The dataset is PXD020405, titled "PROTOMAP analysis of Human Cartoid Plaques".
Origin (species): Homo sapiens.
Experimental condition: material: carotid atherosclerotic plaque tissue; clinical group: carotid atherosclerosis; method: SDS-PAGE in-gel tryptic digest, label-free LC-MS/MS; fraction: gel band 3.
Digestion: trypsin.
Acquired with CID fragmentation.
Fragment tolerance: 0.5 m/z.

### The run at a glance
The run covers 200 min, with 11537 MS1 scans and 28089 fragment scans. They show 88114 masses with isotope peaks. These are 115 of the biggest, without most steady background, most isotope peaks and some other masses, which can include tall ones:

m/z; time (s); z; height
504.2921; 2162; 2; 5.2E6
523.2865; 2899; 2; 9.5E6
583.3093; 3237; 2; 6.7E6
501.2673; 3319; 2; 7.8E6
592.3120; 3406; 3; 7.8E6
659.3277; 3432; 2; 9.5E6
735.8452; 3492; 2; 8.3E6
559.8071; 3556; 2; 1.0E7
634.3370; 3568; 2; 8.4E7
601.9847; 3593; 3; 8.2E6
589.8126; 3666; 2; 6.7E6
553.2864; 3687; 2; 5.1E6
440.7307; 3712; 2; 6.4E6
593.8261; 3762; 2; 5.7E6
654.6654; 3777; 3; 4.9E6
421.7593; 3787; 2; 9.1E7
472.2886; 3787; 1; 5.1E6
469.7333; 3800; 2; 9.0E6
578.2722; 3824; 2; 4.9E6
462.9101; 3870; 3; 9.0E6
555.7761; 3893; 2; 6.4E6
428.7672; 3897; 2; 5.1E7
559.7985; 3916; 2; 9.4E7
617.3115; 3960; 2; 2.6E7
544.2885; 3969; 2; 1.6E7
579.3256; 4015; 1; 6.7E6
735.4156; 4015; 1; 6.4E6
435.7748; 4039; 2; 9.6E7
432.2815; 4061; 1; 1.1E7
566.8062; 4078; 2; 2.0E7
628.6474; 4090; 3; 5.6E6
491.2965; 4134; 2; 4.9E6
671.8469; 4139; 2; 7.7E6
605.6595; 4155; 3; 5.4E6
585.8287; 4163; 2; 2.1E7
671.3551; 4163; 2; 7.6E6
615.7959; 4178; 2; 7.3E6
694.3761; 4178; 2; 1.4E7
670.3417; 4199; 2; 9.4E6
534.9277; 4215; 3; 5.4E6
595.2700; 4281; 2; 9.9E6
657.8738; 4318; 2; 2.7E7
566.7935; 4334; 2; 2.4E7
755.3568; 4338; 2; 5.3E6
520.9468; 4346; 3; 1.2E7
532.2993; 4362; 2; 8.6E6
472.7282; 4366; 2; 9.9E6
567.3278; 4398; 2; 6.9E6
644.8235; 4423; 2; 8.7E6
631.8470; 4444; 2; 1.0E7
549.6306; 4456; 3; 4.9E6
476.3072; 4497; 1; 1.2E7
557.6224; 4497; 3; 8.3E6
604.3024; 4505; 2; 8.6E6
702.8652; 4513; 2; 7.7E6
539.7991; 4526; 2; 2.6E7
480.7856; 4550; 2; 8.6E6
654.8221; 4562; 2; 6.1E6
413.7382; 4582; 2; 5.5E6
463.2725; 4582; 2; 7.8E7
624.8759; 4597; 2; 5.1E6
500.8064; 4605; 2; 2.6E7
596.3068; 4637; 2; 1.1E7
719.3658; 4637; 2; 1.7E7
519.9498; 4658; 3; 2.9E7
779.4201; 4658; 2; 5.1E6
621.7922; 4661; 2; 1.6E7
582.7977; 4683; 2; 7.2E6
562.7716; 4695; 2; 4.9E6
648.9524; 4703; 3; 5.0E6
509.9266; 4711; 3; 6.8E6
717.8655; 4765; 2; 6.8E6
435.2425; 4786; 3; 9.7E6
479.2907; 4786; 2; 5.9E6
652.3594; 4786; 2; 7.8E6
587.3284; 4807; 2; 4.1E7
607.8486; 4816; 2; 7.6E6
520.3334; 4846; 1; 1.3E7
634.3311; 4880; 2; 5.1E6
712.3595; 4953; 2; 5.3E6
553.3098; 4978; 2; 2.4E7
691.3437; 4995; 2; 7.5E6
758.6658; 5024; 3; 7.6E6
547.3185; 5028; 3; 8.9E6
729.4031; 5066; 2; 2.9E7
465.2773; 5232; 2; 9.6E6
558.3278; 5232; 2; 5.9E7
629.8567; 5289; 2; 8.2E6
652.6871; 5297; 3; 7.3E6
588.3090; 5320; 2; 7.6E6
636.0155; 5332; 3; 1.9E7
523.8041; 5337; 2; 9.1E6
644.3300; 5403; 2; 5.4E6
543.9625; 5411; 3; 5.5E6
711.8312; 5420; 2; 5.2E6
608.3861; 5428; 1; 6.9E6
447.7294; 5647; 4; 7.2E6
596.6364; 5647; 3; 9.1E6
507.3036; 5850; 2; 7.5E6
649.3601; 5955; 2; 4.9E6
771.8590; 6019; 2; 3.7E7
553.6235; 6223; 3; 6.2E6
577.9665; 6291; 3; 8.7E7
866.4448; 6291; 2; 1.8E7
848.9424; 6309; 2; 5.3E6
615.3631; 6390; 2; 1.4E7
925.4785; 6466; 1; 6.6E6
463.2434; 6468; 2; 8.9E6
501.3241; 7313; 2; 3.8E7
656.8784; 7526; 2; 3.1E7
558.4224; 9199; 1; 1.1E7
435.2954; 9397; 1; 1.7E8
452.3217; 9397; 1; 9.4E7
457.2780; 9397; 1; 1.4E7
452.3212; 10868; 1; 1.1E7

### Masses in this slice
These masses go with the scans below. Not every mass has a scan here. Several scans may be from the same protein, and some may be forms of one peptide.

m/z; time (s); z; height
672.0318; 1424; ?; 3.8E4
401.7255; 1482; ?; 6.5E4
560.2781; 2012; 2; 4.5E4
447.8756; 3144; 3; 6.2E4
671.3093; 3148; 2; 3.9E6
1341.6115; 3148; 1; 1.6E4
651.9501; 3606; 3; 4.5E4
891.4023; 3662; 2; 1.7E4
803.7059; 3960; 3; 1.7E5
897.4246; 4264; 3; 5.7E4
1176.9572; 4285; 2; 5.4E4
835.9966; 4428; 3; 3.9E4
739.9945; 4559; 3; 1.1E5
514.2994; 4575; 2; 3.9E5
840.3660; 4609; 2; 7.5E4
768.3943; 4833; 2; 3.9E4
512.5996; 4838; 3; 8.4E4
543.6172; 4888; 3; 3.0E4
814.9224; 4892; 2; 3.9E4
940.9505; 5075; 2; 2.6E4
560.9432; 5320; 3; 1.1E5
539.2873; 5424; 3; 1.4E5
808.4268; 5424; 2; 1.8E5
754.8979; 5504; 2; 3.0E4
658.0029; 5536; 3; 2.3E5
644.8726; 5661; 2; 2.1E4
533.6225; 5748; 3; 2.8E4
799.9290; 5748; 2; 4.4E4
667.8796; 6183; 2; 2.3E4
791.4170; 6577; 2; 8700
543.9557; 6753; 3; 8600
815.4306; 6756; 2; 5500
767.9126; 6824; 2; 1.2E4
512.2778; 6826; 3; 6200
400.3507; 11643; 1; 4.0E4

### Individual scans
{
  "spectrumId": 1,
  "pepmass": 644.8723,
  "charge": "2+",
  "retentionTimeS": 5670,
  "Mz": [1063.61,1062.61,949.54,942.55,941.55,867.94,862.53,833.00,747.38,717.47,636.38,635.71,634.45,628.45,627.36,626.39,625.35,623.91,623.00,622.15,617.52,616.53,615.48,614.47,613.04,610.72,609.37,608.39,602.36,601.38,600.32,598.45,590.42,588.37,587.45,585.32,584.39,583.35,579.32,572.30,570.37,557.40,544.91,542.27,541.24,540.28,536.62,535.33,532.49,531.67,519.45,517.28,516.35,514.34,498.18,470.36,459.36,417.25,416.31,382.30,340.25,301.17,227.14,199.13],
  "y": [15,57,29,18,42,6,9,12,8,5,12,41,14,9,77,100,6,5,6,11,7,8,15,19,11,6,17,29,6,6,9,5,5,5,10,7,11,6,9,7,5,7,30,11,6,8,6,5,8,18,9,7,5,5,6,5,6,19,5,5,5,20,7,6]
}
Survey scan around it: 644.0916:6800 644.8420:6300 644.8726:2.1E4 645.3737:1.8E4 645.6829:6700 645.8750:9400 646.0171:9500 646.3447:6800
Assigned peaks: 519.45 = y5, 634.45 = y6, 747.38 = y7, 862.53 = y8, 949.54 = y9, 1062.61 = y10, 227.14 = b2, 340.25 = b3, 542.27 = b5, 199.13 = a2, 514.34 = a5, 635.71 = p-H2O++, 1063.61 = y10 isotope
First choice: IIISDIDGTITK
How sure: almost certain

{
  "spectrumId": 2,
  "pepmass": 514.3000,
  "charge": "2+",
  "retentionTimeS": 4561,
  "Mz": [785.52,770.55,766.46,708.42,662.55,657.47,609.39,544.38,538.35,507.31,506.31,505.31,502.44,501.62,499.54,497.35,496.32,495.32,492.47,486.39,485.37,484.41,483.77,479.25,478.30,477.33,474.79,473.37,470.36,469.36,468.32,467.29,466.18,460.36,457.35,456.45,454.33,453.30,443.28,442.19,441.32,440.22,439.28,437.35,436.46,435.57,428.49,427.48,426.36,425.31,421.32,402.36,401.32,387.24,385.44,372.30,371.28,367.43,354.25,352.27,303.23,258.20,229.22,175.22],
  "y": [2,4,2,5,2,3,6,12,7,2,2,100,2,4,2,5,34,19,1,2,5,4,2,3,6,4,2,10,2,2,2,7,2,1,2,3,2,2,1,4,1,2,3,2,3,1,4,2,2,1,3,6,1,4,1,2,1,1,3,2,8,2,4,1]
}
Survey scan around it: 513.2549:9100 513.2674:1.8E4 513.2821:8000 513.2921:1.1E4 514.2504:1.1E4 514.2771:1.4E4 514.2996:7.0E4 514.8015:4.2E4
Assigned peaks: 387.24 = y3, 484.41 = y4, 544.38 = b6, 467.29 = y4-NH3, 505.31 = p-H2O++, 468.32 = y4-NH3 isotope
First choice: SSSGPKPLVR
How sure: more likely than not
Next best: LWALATPQK (less likely)

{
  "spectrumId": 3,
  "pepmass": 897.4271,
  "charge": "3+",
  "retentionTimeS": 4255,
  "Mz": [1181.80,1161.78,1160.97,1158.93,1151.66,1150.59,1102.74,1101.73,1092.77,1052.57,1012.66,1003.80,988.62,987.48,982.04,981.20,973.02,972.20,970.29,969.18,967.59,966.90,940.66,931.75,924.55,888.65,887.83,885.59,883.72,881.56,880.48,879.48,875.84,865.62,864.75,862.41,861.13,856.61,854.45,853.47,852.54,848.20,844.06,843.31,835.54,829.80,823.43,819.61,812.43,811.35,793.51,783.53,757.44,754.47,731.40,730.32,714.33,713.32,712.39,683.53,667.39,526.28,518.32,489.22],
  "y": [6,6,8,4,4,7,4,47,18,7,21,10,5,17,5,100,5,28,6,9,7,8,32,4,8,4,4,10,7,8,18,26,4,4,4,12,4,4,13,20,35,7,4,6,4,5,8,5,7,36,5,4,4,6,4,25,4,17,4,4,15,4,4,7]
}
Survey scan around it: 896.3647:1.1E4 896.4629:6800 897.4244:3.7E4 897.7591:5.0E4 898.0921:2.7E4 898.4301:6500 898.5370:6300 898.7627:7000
Assigned peaks: 667.39 = y7, 754.47 = y8, 811.35 = y9, 924.55 = y10, 1052.57 = y12, 852.54 = y19++, 981.20 = y22++, 1101.73 = y25++, 489.22 = b5, 730.32 = b8, 843.31 = b9, 987.48 = b11, 940.66 = b21++, 969.18 = b22++, 1012.66 = b23++, 972.20 = y22-H2O++, 1092.77 = y25-H2O++, 713.32 = b8-NH3, 714.33 = b8-NH3 isotope, 731.40 = b8 isotope, 812.43 = y9 isotope, 988.62 = b11 isotope
First choice: GFP[Oxidation]GNP[Oxidation]GAP[Oxidation]GSP[Oxidation]GPAGQQGAIGSP[Oxidation]GPAGPR
How sure: less likely

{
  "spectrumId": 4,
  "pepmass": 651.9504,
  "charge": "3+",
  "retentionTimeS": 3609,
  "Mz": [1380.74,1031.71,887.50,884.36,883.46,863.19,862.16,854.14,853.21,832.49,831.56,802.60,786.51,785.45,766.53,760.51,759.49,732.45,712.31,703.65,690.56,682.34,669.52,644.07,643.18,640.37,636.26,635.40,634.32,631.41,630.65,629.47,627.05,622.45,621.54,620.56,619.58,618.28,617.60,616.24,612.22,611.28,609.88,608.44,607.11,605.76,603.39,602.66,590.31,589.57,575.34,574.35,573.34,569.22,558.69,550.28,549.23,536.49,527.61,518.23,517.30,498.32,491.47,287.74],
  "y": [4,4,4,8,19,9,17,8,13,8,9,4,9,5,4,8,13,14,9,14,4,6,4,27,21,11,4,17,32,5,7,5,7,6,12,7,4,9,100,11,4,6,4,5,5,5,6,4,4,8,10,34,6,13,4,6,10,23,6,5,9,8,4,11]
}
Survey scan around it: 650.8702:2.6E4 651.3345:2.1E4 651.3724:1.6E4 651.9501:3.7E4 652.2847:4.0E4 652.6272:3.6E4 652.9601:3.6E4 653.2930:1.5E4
Assigned peaks: 574.35 = y4, 287.74 = y4++, 759.49 = y6, 887.50 = y7, 536.49 = y9++, 703.65 = y12++, 862.16 = y15++, 549.23 = b5, 712.31 = b6, 627.05 = b12++, 1380.74 = b13, 853.21 = y15-H2O++, 617.60 = b12-H2O++, 883.46 = b8 or b16++, 575.34 = y4 isotope, 760.51 = y6 isotope
First choice: C[Carbamidomethyl]APGYYGNPSQGQPC[Carbamidomethyl]QR[Methyl]
How sure: about even

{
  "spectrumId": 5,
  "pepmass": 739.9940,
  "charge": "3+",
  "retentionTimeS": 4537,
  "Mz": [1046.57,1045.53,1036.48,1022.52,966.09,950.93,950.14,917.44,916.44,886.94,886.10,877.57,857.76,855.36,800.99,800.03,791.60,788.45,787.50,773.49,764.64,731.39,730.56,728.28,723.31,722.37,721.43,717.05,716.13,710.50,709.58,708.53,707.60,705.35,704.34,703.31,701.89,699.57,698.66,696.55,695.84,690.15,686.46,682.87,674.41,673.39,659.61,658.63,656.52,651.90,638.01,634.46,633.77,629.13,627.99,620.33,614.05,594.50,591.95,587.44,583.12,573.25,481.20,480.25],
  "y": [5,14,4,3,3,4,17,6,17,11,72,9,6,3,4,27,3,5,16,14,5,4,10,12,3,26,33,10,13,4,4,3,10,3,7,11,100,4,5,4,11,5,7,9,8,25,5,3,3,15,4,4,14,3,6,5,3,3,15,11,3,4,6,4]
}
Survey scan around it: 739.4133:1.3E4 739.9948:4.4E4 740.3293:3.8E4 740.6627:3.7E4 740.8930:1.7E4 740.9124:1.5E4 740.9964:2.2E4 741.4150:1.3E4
Assigned peaks: 673.39 = y5, 787.50 = y6, 916.44 = y7, 1045.53 = y8, 591.95 = y9++, 800.03 = y12++, 886.10 = y14++, 950.14 = y15++, 633.77 = y15+++, 682.87 = y16+++, 701.89 = y17+++, 620.33 = b6, 1036.48 = b9, 587.44 = b10++, 651.90 = b11++, 773.49 = b13++, 674.41 = y5 isotope, 788.45 = y6 isotope, 917.44 = y7 isotope, 1046.57 = y8 isotope
First choice: DGFKGDLC[Propionamide]EHEENPC[Carbamidomethyl]QLR
How sure: more likely than not

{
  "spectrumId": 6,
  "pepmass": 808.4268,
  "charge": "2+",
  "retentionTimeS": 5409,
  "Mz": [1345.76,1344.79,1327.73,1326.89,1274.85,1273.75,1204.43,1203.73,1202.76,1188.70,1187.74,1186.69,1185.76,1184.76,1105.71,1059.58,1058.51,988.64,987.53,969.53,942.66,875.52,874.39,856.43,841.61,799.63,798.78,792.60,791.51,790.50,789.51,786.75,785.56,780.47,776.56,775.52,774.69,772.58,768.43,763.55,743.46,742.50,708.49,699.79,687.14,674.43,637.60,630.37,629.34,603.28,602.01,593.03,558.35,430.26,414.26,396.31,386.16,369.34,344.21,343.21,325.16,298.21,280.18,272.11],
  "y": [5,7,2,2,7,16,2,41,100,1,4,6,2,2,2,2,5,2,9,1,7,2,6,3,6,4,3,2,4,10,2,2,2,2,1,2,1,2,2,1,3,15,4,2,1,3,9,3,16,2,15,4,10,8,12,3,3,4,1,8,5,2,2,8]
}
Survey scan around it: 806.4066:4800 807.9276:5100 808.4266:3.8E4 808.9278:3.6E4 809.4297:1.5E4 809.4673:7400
Assigned peaks: 430.26 = y4, 558.35 = y5, 629.34 = y6, 742.50 = y7, 841.61 = y8, 942.66 = y9, 1105.71 = y10, 1202.76 = y11, 602.01 = y11++, 637.60 = y12++, 708.49 = y14++, 414.26 = b5, 674.43 = b7, 775.52 = b8, 874.39 = b9, 987.53 = b10, 1058.51 = b11, 1186.69 = b12, 1185.76 = y11-NH3, 396.31 = b5-H2O, 856.43 = b9-H2O, 386.16 = a5, 343.21 = b4 or y3, 1273.75 = y12 or b13, 799.63 = p-H2O++, 630.37 = y6 isotope, 743.46 = y7 isotope, 776.56 = b8 isotope, 875.52 = b9 isotope, 988.64 = b10 isotope, 1059.58 = b11 isotope, 1187.74 = b12 isotope, 1203.73 = y11 isotope
First choice: AEAAAPYTVLAQSAPR
How sure: almost certain

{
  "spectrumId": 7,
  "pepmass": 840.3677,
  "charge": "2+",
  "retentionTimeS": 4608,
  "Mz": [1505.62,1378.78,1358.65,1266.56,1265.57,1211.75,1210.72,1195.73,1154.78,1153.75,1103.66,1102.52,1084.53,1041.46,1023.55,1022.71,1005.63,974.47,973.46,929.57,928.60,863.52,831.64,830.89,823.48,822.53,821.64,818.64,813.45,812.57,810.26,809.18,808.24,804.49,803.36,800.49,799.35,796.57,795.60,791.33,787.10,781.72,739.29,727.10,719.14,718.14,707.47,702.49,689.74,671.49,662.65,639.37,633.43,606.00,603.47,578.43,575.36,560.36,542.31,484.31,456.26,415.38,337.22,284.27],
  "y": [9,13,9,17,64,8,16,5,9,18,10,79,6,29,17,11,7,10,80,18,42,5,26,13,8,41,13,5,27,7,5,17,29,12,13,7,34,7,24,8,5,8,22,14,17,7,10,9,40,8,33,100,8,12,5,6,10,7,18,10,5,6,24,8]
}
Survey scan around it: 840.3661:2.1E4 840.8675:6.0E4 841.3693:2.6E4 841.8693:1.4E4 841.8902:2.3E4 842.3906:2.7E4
Assigned peaks: 542.31 = y4, 639.37 = y5, 799.35 = y6, 973.46 = y7, 1102.52 = y8, 1265.57 = y9, 633.43 = y9++, 689.74 = y10++, 739.29 = y11++, 415.38 = b4, 578.43 = b5, 707.47 = b6, 1041.46 = b8, 1195.73 = b10, 1358.65 = b11, 1505.62 = b12, 1084.53 = y8-H2O, 284.27 = b3-H2O, 560.36 = b5-H2O, 863.52 = b7-H2O, 1023.55 = b8-H2O, 831.64 = p-H2O++, 800.49 = y6 isotope, 974.47 = y7 isotope, 1103.66 = y8 isotope, 1266.56 = y9 isotope
First choice: TTVLYEC[Propionamide]C[Carbamidomethyl]PGYM[Oxidation]R
How sure: about even
Next best: TTVLYEC[Propionamide]C[Carbamidomethyl]P[Oxidation]GYMR (less likely)

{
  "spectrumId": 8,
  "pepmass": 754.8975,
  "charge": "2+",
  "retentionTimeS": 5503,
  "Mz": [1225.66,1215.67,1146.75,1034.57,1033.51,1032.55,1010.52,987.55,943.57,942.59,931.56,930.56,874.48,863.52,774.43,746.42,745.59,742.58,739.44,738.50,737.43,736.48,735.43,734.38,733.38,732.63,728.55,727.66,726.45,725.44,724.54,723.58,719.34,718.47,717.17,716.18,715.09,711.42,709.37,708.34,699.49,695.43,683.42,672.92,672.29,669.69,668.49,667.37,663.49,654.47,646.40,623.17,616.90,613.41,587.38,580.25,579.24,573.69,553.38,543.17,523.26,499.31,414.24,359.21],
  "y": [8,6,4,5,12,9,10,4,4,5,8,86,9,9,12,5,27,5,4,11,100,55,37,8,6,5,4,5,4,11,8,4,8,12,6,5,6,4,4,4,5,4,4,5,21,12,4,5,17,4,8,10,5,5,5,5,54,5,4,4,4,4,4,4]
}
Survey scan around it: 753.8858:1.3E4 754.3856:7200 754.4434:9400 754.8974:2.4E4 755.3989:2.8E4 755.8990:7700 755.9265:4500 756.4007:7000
Assigned peaks: 579.24 = y5, 735.43 = y6, 863.52 = y7, 1010.52 = y8, 1225.66 = y10, 613.41 = y10++, 499.31 = b5, 646.40 = b6, 774.43 = b7, 930.56 = b8, 1215.67 = b11, 718.47 = y6-NH3, 663.49 = b12-H2O++, 580.25 = y5 isotope, 931.56 = b8 isotope
First choice: AVISQFQRPSTQF
How sure: almost certain

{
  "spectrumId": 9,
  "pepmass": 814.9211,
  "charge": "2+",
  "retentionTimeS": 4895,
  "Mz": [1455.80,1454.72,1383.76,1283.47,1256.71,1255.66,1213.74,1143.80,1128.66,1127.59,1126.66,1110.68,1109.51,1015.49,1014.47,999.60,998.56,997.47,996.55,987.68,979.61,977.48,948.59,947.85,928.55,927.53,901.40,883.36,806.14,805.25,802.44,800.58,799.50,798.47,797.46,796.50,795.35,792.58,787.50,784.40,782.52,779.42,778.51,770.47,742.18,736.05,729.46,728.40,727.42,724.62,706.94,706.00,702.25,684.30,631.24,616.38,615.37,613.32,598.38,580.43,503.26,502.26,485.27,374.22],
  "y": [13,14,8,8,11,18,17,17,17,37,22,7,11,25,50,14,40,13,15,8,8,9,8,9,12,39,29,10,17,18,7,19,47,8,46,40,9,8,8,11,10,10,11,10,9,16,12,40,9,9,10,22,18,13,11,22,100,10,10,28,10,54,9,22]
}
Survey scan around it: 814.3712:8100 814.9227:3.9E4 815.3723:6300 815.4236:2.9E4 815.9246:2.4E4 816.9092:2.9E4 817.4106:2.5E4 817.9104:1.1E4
Assigned peaks: 374.22 = y3, 502.26 = y4, 615.37 = y5, 728.40 = y6, 799.50 = y7, 927.53 = y8, 998.56 = y9, 1126.66 = y10, 1213.74 = y11, 736.05 = y13++, 631.24 = b6, 702.25 = b7, 901.40 = b9, 1014.47 = b10, 1127.59 = b11, 1255.66 = b12, 1383.76 = b13, 1454.72 = b14, 613.32 = b6-H2O, 684.30 = b7-H2O, 883.36 = b9-H2O, 996.55 = b10-H2O, 802.44 = a8, 485.27 = y4-NH3 or b5-H2O, 598.38 = y5-NH3 or y11-H2O++, 616.38 = y5 isotope, 729.46 = y6 isotope, 800.58 = y7 isotope, 928.55 = y8 isotope, 999.60 = y9 isotope, 1015.49 = b10 isotope, 1128.66 = b11 isotope, 1256.71 = b12 isotope, 1455.80 = b14 isotope
First choice: SAQESQAQAILQQAR
How sure: almost certain

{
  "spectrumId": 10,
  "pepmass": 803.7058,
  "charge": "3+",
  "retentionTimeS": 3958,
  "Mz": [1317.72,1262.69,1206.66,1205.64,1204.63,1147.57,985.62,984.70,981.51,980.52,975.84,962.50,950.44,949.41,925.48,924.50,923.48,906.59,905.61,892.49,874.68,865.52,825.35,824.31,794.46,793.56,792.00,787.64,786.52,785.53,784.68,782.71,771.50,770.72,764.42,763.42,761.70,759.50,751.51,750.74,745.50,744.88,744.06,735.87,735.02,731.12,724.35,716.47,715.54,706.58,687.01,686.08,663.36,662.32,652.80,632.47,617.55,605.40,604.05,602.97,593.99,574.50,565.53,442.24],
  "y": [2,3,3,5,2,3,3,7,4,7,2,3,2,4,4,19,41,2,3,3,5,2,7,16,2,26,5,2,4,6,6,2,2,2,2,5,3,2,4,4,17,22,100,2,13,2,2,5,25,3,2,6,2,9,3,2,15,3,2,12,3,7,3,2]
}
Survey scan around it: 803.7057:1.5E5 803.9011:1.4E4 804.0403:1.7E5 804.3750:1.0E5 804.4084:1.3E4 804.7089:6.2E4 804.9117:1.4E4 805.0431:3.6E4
Assigned peaks: 605.40 = y5, 662.32 = y6, 763.42 = y7, 892.49 = y8, 949.41 = y9, 1147.57 = y11, 1204.63 = y12, 602.97 = y12++, 715.54 = y14++, 744.06 = y15++, 793.56 = y16++, 984.70 = y20++, 442.24 = b5, 923.48 = b10, 980.52 = b11, 1205.64 = b13, 1262.69 = b14, 759.50 = b17++, 735.02 = y15-H2O++, 962.50 = b11-H2O, 824.31 = b9 or b18++, 663.36 = y6 isotope, 764.42 = y7 isotope, 924.50 = b10 isotope, 950.44 = y9 isotope, 981.51 = b11 isotope, 1206.66 = b13 isotope
First choice: TGP[Oxidation]P[Oxidation]GP[Oxidation]P[Oxidation]GVVGPQGPTGETGPM[Oxidation]GER
How sure: less likely
Next best: TGP[Oxidation]P[Oxidation]GP[Oxidation]P[Oxidation]GVVGPQGPTGETGP[Oxidation]MGER (less likely)

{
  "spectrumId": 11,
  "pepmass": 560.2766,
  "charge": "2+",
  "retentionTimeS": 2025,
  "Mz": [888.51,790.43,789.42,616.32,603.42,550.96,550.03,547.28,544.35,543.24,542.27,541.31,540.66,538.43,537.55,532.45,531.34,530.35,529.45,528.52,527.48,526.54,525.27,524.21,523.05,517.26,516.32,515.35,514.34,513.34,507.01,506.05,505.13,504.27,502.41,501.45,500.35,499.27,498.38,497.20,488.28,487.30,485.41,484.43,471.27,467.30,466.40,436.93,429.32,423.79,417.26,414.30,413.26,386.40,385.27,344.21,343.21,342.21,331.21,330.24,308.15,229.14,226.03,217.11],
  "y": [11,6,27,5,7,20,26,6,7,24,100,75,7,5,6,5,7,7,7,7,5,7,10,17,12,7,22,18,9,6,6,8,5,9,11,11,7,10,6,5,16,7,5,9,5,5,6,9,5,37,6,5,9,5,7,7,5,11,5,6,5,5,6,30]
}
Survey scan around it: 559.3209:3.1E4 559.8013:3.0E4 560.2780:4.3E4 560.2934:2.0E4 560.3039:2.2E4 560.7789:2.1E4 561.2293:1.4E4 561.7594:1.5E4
Assigned peaks: 417.26 = y4, 504.27 = y5, 603.42 = y6, 789.42 = y8, 888.51 = y9, 616.32 = b6, 487.30 = y5-NH3, 499.27 = b5-H2O, 790.43 = y8 isotope
First choice: GC[Propionamide]VGEVSVNGK
How sure: about even

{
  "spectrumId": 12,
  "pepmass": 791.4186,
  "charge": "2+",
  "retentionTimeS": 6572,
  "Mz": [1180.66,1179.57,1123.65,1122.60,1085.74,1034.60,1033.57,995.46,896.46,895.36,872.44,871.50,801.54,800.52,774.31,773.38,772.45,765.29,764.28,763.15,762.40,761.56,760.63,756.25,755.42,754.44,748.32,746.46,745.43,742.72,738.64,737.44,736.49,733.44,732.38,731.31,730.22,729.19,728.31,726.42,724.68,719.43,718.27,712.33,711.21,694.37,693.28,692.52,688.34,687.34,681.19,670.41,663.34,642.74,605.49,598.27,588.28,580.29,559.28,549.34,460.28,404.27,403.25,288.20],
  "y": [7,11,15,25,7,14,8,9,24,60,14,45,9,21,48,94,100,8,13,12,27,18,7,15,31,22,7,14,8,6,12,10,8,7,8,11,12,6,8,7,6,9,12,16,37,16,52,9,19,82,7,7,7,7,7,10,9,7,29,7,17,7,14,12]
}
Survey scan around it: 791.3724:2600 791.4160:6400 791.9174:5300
Assigned peaks: 288.20 = y2, 403.25 = y3, 460.28 = y4, 559.28 = y5, 687.34 = y6, 800.52 = y7, 871.50 = y8, 1085.74 = y10, 598.27 = b5, 711.21 = b6, 895.36 = b8, 1122.60 = b10, 1179.57 = b11, 670.41 = y6-NH3, 580.29 = b5-H2O, 693.28 = b6-H2O, 764.28 = b7-H2O, 995.46 = a9, 688.34 = y6 isotope, 712.33 = b6 isotope, 801.54 = y7 isotope, 872.44 = y8 isotope, 896.46 = b8 isotope, 1123.65 = b10 isotope, 1180.66 = b11 isotope
First choice: [Gln->pyro-Glu]-QQQETLAIQVGDLR
How sure: almost certain

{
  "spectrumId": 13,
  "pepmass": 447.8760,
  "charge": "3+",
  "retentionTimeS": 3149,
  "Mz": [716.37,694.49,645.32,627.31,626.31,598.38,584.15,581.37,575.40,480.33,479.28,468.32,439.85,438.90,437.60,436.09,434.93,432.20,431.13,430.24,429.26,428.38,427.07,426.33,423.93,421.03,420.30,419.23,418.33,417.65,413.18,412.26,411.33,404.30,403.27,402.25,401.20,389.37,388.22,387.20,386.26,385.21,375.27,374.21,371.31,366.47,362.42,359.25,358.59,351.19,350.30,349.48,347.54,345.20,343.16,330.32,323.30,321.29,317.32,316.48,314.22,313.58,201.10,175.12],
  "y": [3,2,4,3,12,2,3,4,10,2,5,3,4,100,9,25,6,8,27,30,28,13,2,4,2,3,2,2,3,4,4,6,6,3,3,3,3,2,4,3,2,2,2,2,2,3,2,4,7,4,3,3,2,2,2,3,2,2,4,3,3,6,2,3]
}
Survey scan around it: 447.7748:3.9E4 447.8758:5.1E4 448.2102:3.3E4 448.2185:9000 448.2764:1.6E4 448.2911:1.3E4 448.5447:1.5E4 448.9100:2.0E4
Assigned peaks: 351.19 = y3, 479.28 = y4, 626.31 = y5, 175.12 = b2, 345.20 = b4, 645.32 = b7, 716.37 = b8, 575.40 = y11-H2O++, 480.33 = y4 isotope
First choice: SSGIENGAFQGM[Oxidation]K
How sure: highly likely

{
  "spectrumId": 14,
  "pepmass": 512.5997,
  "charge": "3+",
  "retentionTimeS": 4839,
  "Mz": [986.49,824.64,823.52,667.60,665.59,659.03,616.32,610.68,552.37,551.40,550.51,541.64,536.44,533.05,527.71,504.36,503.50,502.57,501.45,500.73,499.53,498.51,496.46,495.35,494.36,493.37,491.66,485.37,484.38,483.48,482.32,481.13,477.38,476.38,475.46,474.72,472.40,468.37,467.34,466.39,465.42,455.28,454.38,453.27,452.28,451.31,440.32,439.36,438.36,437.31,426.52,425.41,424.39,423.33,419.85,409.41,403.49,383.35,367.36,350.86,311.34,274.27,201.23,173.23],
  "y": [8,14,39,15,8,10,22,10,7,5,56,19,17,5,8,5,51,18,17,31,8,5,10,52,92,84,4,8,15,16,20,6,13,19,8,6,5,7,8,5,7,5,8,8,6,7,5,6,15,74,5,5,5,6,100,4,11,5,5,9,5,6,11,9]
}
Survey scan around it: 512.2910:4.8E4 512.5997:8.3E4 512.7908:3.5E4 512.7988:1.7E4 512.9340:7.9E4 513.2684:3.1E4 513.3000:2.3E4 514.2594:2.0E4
Assigned peaks: 274.27 = y2, 437.31 = y3, 533.05 = y9++, 610.68 = y10++, 667.60 = y11++, 472.40 = b4, 350.86 = b6++, 986.49 = b9, 454.38 = b4-H2O, 550.51 = b10++ or y4, 438.36 = y3 isotope
First choice: N[Deamidated]SLRVEGDNIYVR
How sure: highly likely
Next best: NSLRVEGDN[Deamidated]IYVR (less likely)

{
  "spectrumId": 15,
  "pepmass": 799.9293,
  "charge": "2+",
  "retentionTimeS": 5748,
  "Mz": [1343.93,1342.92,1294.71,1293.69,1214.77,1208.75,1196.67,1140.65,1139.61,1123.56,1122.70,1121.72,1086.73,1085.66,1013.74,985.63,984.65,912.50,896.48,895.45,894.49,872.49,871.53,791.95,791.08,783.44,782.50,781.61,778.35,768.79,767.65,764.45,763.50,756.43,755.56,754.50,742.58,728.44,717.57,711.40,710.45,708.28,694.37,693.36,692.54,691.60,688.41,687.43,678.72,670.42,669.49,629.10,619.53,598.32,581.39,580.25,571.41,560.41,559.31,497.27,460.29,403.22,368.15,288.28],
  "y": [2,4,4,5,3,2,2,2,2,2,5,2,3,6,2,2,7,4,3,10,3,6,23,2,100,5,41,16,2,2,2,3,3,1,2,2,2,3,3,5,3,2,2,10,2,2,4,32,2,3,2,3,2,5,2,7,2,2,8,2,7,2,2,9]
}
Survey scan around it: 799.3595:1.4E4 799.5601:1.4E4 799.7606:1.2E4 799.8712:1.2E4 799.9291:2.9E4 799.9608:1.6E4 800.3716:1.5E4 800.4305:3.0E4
Against scan 12, the neutral mass is about 17.02 Da heavier. Recurring here: scan 12's y2, y3, y4, y5, y6, y8 and y10. Moved by the same mass: that scan's b6 to 728.44, b8 to 912.50, b10 to 1139.61.
Assigned peaks: 288.28 = y2, 403.22 = y3, 460.29 = y4, 559.31 = y5, 687.43 = y6, 871.53 = y8, 984.65 = y9, 1085.66 = y10, 1214.77 = y11, 728.44 = b6, 912.50 = b8, 1139.61 = b10, 669.49 = y6-H2O, 670.42 = y6-NH3, 368.15 = b3-NH3, 497.27 = b4-NH3, 598.32 = b5-NH3, 710.45 = b6-H2O, 711.40 = b6-NH3, 781.61 = b7-H2O, 894.49 = b8-H2O, 895.45 = b8-NH3, 1122.70 = b10-NH3, 1293.69 = b12-H2O, 782.50 = b7-NH3 or y7-H2O, 791.08 = p-H2O++, 560.41 = y5 isotope, 688.41 = y6 isotope, 872.49 = y8 isotope, 896.48 = b8-NH3 isotope, 985.63 = y9 isotope, 1086.73 = y10 isotope, 1123.56 = b10-NH3 isotope, 1140.65 = b10 isotope
First choice: QQQETLAIQVGDLR
How sure: almost certain

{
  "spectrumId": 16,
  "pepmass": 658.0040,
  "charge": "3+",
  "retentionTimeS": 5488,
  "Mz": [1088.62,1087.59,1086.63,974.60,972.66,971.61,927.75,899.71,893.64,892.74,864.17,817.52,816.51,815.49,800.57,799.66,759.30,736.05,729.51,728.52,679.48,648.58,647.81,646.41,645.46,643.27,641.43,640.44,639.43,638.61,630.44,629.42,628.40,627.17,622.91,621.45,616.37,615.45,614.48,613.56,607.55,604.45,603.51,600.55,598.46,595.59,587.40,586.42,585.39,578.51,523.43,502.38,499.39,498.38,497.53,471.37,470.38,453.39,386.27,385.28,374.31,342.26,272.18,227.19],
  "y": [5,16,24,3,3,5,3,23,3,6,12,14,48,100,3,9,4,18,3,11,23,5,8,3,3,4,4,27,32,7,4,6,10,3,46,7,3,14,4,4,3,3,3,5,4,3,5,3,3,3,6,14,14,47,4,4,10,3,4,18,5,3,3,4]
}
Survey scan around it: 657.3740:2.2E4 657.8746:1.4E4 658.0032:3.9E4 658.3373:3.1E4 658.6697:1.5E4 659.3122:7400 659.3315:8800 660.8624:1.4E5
Against scan 9, this peptide measures about 343.16 Da heavier. The peaks in common include that scan's y3, y4, y5, y6, y7 and y8. Moved by the same mass: scan 9's b6 to 974.60 (b9 here).
Assigned peaks: 374.31 = y3, 502.38 = y4, 615.45 = y5, 728.52 = y6, 799.66 = y7, 927.75 = y8, 607.55 = y11++, 974.60 = b9, 523.43 = b10++, 587.40 = b11++, 622.91 = b12++, 679.48 = b13++, 864.17 = b16++, 899.71 = b17++, 227.19 = b2-H2O, 736.05 = y13++ or b14++, 616.37 = y5 isotope, 729.51 = y6 isotope, 800.57 = y7 isotope
First choice: PM[Oxidation]VSAQESQAQAILQQAR
How sure: more likely than not
Next best: P[Oxidation]MVSAQESQAQAILQQAR (less likely)

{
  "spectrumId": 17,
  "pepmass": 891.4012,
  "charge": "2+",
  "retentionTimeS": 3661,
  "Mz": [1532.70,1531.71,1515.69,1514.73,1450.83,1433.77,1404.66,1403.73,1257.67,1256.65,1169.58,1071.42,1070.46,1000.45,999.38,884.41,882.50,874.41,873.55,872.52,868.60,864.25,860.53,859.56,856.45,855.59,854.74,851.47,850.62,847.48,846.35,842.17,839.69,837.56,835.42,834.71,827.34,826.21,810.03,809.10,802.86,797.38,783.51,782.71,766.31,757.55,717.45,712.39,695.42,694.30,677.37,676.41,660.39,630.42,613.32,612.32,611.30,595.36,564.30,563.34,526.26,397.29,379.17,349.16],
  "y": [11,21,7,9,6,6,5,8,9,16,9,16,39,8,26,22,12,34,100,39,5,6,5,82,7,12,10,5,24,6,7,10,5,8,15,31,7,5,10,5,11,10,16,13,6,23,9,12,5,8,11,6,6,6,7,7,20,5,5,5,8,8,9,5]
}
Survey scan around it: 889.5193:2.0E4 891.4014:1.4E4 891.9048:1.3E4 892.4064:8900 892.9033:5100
Assigned peaks: 349.16 = y2, 611.30 = y4, 797.38 = y6, 884.41 = y7, 999.38 = y8, 1070.46 = y9, 1169.58 = y10, 1256.65 = y11, 1403.73 = y12, 1531.71 = y13, 834.71 = y14++, 379.17 = b3, 526.26 = b4, 613.32 = b5, 712.39 = b6, 783.51 = b7, 1433.77 = b13, 717.45 = b13++, 1514.73 = y13-NH3, 757.55 = y13-H2O++, 595.36 = b5-H2O, 694.30 = b6-H2O, 882.50 = p-H2O++, 612.32 = y4 isotope, 1000.45 = y8 isotope, 1071.42 = y9 isotope, 1257.67 = y11 isotope, 1404.66 = y12 isotope, 1515.69 = y13-NH3 isotope, 1532.70 = y13 isotope
First choice: LHQM[Oxidation]SVADSGEYVC[Propionamide]R
How sure: more likely than not

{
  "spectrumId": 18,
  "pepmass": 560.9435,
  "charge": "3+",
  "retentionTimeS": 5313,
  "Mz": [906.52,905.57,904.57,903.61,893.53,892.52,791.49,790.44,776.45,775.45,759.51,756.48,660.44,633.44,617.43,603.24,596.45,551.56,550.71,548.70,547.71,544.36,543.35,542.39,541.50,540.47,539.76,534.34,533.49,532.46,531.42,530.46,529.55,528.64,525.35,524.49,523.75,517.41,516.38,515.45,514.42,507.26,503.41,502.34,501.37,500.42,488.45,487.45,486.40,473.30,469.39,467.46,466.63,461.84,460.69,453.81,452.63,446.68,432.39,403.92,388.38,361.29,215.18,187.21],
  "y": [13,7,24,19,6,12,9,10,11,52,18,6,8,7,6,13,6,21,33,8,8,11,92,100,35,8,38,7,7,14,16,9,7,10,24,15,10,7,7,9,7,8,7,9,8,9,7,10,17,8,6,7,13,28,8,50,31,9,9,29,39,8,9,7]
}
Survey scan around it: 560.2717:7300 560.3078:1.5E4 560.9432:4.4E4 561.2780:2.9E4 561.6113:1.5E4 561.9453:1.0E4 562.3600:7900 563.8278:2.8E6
Assigned peaks: nothing assigned
First choice: unknown

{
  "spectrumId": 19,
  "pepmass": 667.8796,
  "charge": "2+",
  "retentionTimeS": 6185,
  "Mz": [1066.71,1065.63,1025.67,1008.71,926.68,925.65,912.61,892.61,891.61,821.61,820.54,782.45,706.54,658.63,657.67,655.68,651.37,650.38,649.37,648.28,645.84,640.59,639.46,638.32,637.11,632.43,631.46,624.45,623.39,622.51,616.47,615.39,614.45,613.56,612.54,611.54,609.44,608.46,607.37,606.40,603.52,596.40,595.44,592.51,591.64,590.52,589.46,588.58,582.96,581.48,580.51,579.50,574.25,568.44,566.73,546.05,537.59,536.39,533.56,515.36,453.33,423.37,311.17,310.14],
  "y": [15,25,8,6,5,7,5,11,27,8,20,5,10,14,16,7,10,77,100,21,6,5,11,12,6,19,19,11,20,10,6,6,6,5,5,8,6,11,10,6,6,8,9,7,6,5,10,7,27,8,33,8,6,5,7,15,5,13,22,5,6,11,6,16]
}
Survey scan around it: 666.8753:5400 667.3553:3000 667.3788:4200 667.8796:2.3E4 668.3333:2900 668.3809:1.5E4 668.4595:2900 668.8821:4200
Assigned peaks: 310.14 = y2, 423.37 = y3, 536.39 = y4, 649.37 = y5, 706.54 = y6, 820.54 = y7, 891.61 = y8, 1065.63 = y9, 533.56 = y9++, 582.96 = y10++, 611.54 = y11++, 515.36 = b5, 912.61 = b9, 1025.67 = b10, 631.46 = y5-H2O, 632.43 = y5-NH3, 782.45 = b8-NH3, 821.61 = y7 isotope, 892.61 = y8 isotope, 1066.71 = y9 isotope
First choice: LGVC[Propionamide]ANGLLIYK
How sure: highly likely

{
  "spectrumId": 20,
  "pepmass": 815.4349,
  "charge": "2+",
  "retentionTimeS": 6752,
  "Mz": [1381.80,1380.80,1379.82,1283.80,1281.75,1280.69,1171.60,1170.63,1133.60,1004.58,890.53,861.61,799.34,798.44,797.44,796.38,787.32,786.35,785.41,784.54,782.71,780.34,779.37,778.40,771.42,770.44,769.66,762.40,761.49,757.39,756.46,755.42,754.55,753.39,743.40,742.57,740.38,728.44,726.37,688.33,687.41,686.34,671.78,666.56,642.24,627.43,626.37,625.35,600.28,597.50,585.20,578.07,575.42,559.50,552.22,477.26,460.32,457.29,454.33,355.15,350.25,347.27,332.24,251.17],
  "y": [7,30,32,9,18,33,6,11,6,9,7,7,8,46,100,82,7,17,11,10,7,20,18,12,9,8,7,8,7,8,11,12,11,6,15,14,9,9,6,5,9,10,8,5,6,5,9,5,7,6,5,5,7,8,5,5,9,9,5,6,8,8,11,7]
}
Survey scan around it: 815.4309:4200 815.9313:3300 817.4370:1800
Assigned peaks: 347.27 = y3, 460.32 = y4, 575.42 = y5, 890.53 = y8, 1004.58 = y9, 1133.60 = y10, 1280.69 = y11, 1379.82 = y12, 251.17 = b2, 350.25 = b3, 626.37 = b5, 740.38 = b6, 1170.63 = b10, 1283.80 = b11, 742.57 = b13++, 332.24 = b3-H2O, 1171.60 = b10 isotope, 1281.75 = y11 isotope, 1380.80 = y12 isotope
First choice: HLVFENSVEDILSK
How sure: highly likely

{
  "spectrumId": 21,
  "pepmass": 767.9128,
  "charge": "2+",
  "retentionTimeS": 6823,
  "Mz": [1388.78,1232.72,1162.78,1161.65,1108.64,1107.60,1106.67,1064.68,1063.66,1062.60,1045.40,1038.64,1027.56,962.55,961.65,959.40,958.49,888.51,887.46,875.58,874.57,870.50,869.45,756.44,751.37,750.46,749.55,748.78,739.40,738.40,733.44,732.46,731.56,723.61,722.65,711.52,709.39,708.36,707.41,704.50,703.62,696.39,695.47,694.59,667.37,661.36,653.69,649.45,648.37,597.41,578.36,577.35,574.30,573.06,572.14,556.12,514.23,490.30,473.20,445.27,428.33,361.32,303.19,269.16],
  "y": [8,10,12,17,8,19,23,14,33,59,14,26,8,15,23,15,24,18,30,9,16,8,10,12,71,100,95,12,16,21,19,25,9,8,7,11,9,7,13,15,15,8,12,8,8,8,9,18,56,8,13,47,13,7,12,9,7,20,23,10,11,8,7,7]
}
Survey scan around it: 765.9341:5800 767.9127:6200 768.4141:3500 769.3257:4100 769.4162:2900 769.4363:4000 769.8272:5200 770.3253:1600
Assigned peaks: 361.32 = y3, 490.30 = y4, 577.35 = y5, 648.37 = y6, 874.57 = y8, 961.65 = y9, 1062.60 = y10, 1161.65 = y11, 1232.72 = y12, 732.46 = y14++, 303.19 = b3, 473.20 = b5, 574.30 = b6, 661.36 = b7, 887.46 = b9, 958.49 = b10, 1045.40 = b11, 723.61 = y14-H2O++, 756.44 = b8-H2O, 869.45 = b9-H2O, 1027.56 = b11-H2O, 445.27 = a5, 1388.78 = b14 or y13-H2O, 578.36 = y5 isotope, 649.45 = y6 isotope, 875.58 = y8 isotope, 888.51 = b9 isotope, 959.40 = b10 isotope, 962.55 = y9 isotope, 1063.66 = y10 isotope, 1162.78 = y11 isotope
First choice: AGC[Propionamide]AVTSLLASELTK
How sure: highly likely

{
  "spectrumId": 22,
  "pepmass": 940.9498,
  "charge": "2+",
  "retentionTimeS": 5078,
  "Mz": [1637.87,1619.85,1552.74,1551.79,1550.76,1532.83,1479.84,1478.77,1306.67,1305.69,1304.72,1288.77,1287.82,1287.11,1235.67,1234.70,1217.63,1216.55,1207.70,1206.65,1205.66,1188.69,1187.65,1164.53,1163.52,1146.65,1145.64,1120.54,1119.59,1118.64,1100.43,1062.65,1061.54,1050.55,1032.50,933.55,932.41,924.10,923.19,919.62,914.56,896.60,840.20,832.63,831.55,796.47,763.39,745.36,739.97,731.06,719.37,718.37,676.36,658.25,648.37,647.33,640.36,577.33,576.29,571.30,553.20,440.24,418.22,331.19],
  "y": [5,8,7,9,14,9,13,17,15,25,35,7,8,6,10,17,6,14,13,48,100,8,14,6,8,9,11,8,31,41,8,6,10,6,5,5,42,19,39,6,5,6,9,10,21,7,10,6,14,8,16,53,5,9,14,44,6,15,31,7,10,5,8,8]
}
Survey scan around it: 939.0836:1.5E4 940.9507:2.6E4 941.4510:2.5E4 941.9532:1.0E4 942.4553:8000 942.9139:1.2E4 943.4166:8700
Assigned peaks: 331.19 = y3, 418.22 = y4, 576.29 = y6, 647.33 = y7, 718.37 = y8, 831.55 = y9, 1061.54 = y11, 1118.64 = y12, 1205.66 = y13, 1304.72 = y14, 1478.77 = y15, 739.97 = y15++, 796.47 = y16++, 840.20 = y17++, 577.33 = b5, 676.36 = b6, 763.39 = b7, 1050.55 = b10, 1163.52 = b11, 1234.70 = b12, 1305.69 = b13, 1550.76 = b16, 1637.87 = b17, 914.56 = y10-H2O, 1187.65 = y13-H2O, 731.06 = y15-H2O++, 658.25 = b6-H2O, 745.36 = b7-H2O, 1032.50 = b10-H2O, 1145.64 = b11-H2O, 1216.55 = b12-H2O, 1532.83 = b16-H2O, 1619.85 = b17-H2O, 719.37 = y8 isotope, 832.63 = y9 isotope, 1062.65 = y11 isotope, 1119.59 = y12 isotope, 1146.65 = b11-H2O isotope, 1164.53 = b11 isotope, 1206.65 = y13 isotope, 1235.67 = b12 isotope, 1306.67 = b13 isotope, 1479.84 = y15 isotope, 1551.79 = b16 isotope
First choice: DSSLC[Propionamide]VSGETLAAGTSSPK
How sure: highly likely

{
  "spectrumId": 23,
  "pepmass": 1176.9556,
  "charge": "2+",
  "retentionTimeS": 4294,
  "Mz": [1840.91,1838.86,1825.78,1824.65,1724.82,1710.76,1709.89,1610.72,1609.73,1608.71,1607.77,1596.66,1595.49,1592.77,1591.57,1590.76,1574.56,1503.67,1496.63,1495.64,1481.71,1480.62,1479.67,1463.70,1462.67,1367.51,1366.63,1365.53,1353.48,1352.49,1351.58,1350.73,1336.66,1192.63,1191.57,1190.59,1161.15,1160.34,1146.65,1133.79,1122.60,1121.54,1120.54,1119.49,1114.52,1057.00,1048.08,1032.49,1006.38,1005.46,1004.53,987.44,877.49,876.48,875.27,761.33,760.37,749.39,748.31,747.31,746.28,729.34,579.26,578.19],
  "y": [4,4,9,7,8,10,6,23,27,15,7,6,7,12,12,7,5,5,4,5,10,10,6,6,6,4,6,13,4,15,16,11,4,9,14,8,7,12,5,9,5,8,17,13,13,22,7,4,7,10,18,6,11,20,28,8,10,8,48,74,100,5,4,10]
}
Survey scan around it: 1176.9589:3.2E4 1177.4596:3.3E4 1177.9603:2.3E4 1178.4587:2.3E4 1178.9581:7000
Assigned peaks: 578.19 = y5, 746.28 = y7, 875.27 = y8, 1004.53 = y9, 1119.49 = y10, 1190.59 = y11, 1350.73 = y12, 1479.67 = y13, 1608.71 = y14, 1120.54 = y19++, 1607.77 = b13, 729.34 = y7-NH3, 987.44 = y9-NH3, 1462.67 = y13-NH3, 1591.57 = y14-NH3, 1146.65 = b9-NH3, 579.26 = y5 isotope, 1005.46 = y9 isotope, 1463.70 = y13-NH3 isotope, 1592.77 = y14-NH3 isotope
First choice: LEC[Carbamidomethyl]IDND[Methyl]EC[Carbamidomethyl]ADEEPAC[Carbamidomethyl]EGGR
How sure: less likely
Next best: LE[Methyl]C[Carbamidomethyl]IDNDEC[Carbamidomethyl]ADEEPAC[Carbamidomethyl]EGGR (less likely); LEC[Carbamidomethyl]ID[Methyl]NDEC[Carbamidomethyl]ADEEPAC[Carbamidomethyl]EGGR (less likely)

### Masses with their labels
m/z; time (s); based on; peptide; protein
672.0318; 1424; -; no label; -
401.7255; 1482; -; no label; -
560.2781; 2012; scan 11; GC[Propionamide]VGEVSVNGK (only a guess); HSPG2, if the peptide is right
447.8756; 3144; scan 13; SSGIENGAFQGM[Oxidation]K; DCN
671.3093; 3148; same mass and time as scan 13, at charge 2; SSGIENGAFQGM[Oxidation]K; DCN
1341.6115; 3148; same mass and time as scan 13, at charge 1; SSGIENGAFQGM[Oxidation]K; DCN
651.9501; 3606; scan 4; C[Carbamidomethyl]APGYYGNPSQGQPC[Carbamidomethyl]QR[Methyl] (only a guess); HSPG2, if the peptide is right
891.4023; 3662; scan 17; LHQM[Oxidation]SVADSGEYVC[Propionamide]R (uncertain); HSPG2, if the peptide is right
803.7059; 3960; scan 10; TGP[Oxidation]P[Oxidation]GP[Oxidation]P[Oxidation]GVVGPQGPTGETGPM[Oxidation]GER (only a guess); COL5A1, if the peptide is right
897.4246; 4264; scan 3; GFP[Oxidation]GNP[Oxidation]GAP[Oxidation]GSP[Oxidation]GPAGQQGAIGSP[Oxidation]GPAGPR (only a guess); COL3A1, if the peptide is right
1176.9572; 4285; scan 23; LEC[Carbamidomethyl]IDND[Methyl]EC[Carbamidomethyl]ADEEPAC[Carbamidomethyl]EGGR (only a guess); LTBP4, if the peptide is right
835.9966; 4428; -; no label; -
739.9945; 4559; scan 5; DGFKGDLC[Propionamide]EHEENPC[Carbamidomethyl]QLR (uncertain); HSPG2, if the peptide is right
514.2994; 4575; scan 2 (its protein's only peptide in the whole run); SSSGPKPLVR (uncertain); AIRE, if the peptide is right (rests on one peptide)
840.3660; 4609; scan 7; TTVLYEC[Propionamide]C[Carbamidomethyl]PGYM[Oxidation]R (site uncertain); POSTN
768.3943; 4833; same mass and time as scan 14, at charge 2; N[Deamidated]SLRVEGDNIYVR (site uncertain); EPB41L2
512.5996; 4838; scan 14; N[Deamidated]SLRVEGDNIYVR (site uncertain); EPB41L2
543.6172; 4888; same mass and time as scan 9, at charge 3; SAQESQAQAILQQAR; COL5A1
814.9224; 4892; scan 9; SAQESQAQAILQQAR; COL5A1
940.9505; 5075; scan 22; DSSLC[Propionamide]VSGETLAAGTSSPK; TMF1
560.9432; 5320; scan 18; no label; -
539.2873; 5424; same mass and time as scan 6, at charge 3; AEAAAPYTVLAQSAPR; LTBP4
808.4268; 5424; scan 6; AEAAAPYTVLAQSAPR; LTBP4
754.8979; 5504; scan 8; AVISQFQRPSTQF; ITGAX
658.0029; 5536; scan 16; PM[Oxidation]VSAQESQAQAILQQAR (site uncertain); COL5A1
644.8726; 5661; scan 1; IIISDIDGTITK; LPIN2
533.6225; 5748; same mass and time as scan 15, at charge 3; QQQETLAIQVGDLR; TMF1
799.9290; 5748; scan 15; QQQETLAIQVGDLR; TMF1
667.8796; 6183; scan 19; LGVC[Propionamide]ANGLLIYK; EPB41L2
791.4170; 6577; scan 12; [Gln->pyro-Glu]-QQQETLAIQVGDLR; TMF1
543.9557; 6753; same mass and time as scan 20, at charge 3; HLVFENSVEDILSK; THBS2
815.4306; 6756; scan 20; HLVFENSVEDILSK; THBS2
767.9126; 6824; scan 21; AGC[Propionamide]AVTSLLASELTK; DIAPH1
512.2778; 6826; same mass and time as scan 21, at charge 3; AGC[Propionamide]AVTSLLASELTK; DIAPH1
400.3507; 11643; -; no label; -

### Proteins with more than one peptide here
- Scans 9 and 16: 2 peptides of Collagen alpha-1(V) chain (COL5A1, P20908). These scans cover residues 537-554 of its 1838 residues. Scan 10 may belong here too.
- Scans 12, 15 and 22: 2 peptides of TATA element modulatory factor (TMF1, P82094). These scans cover residues 154-172 and 709-722 of its 1093 residues.
- Scans 14 and 19: 2 peptides of Band 4.1-like protein 2 (EPB41L2, O43491). These scans cover residues 421-432 and 613-625 of its 1005 residues.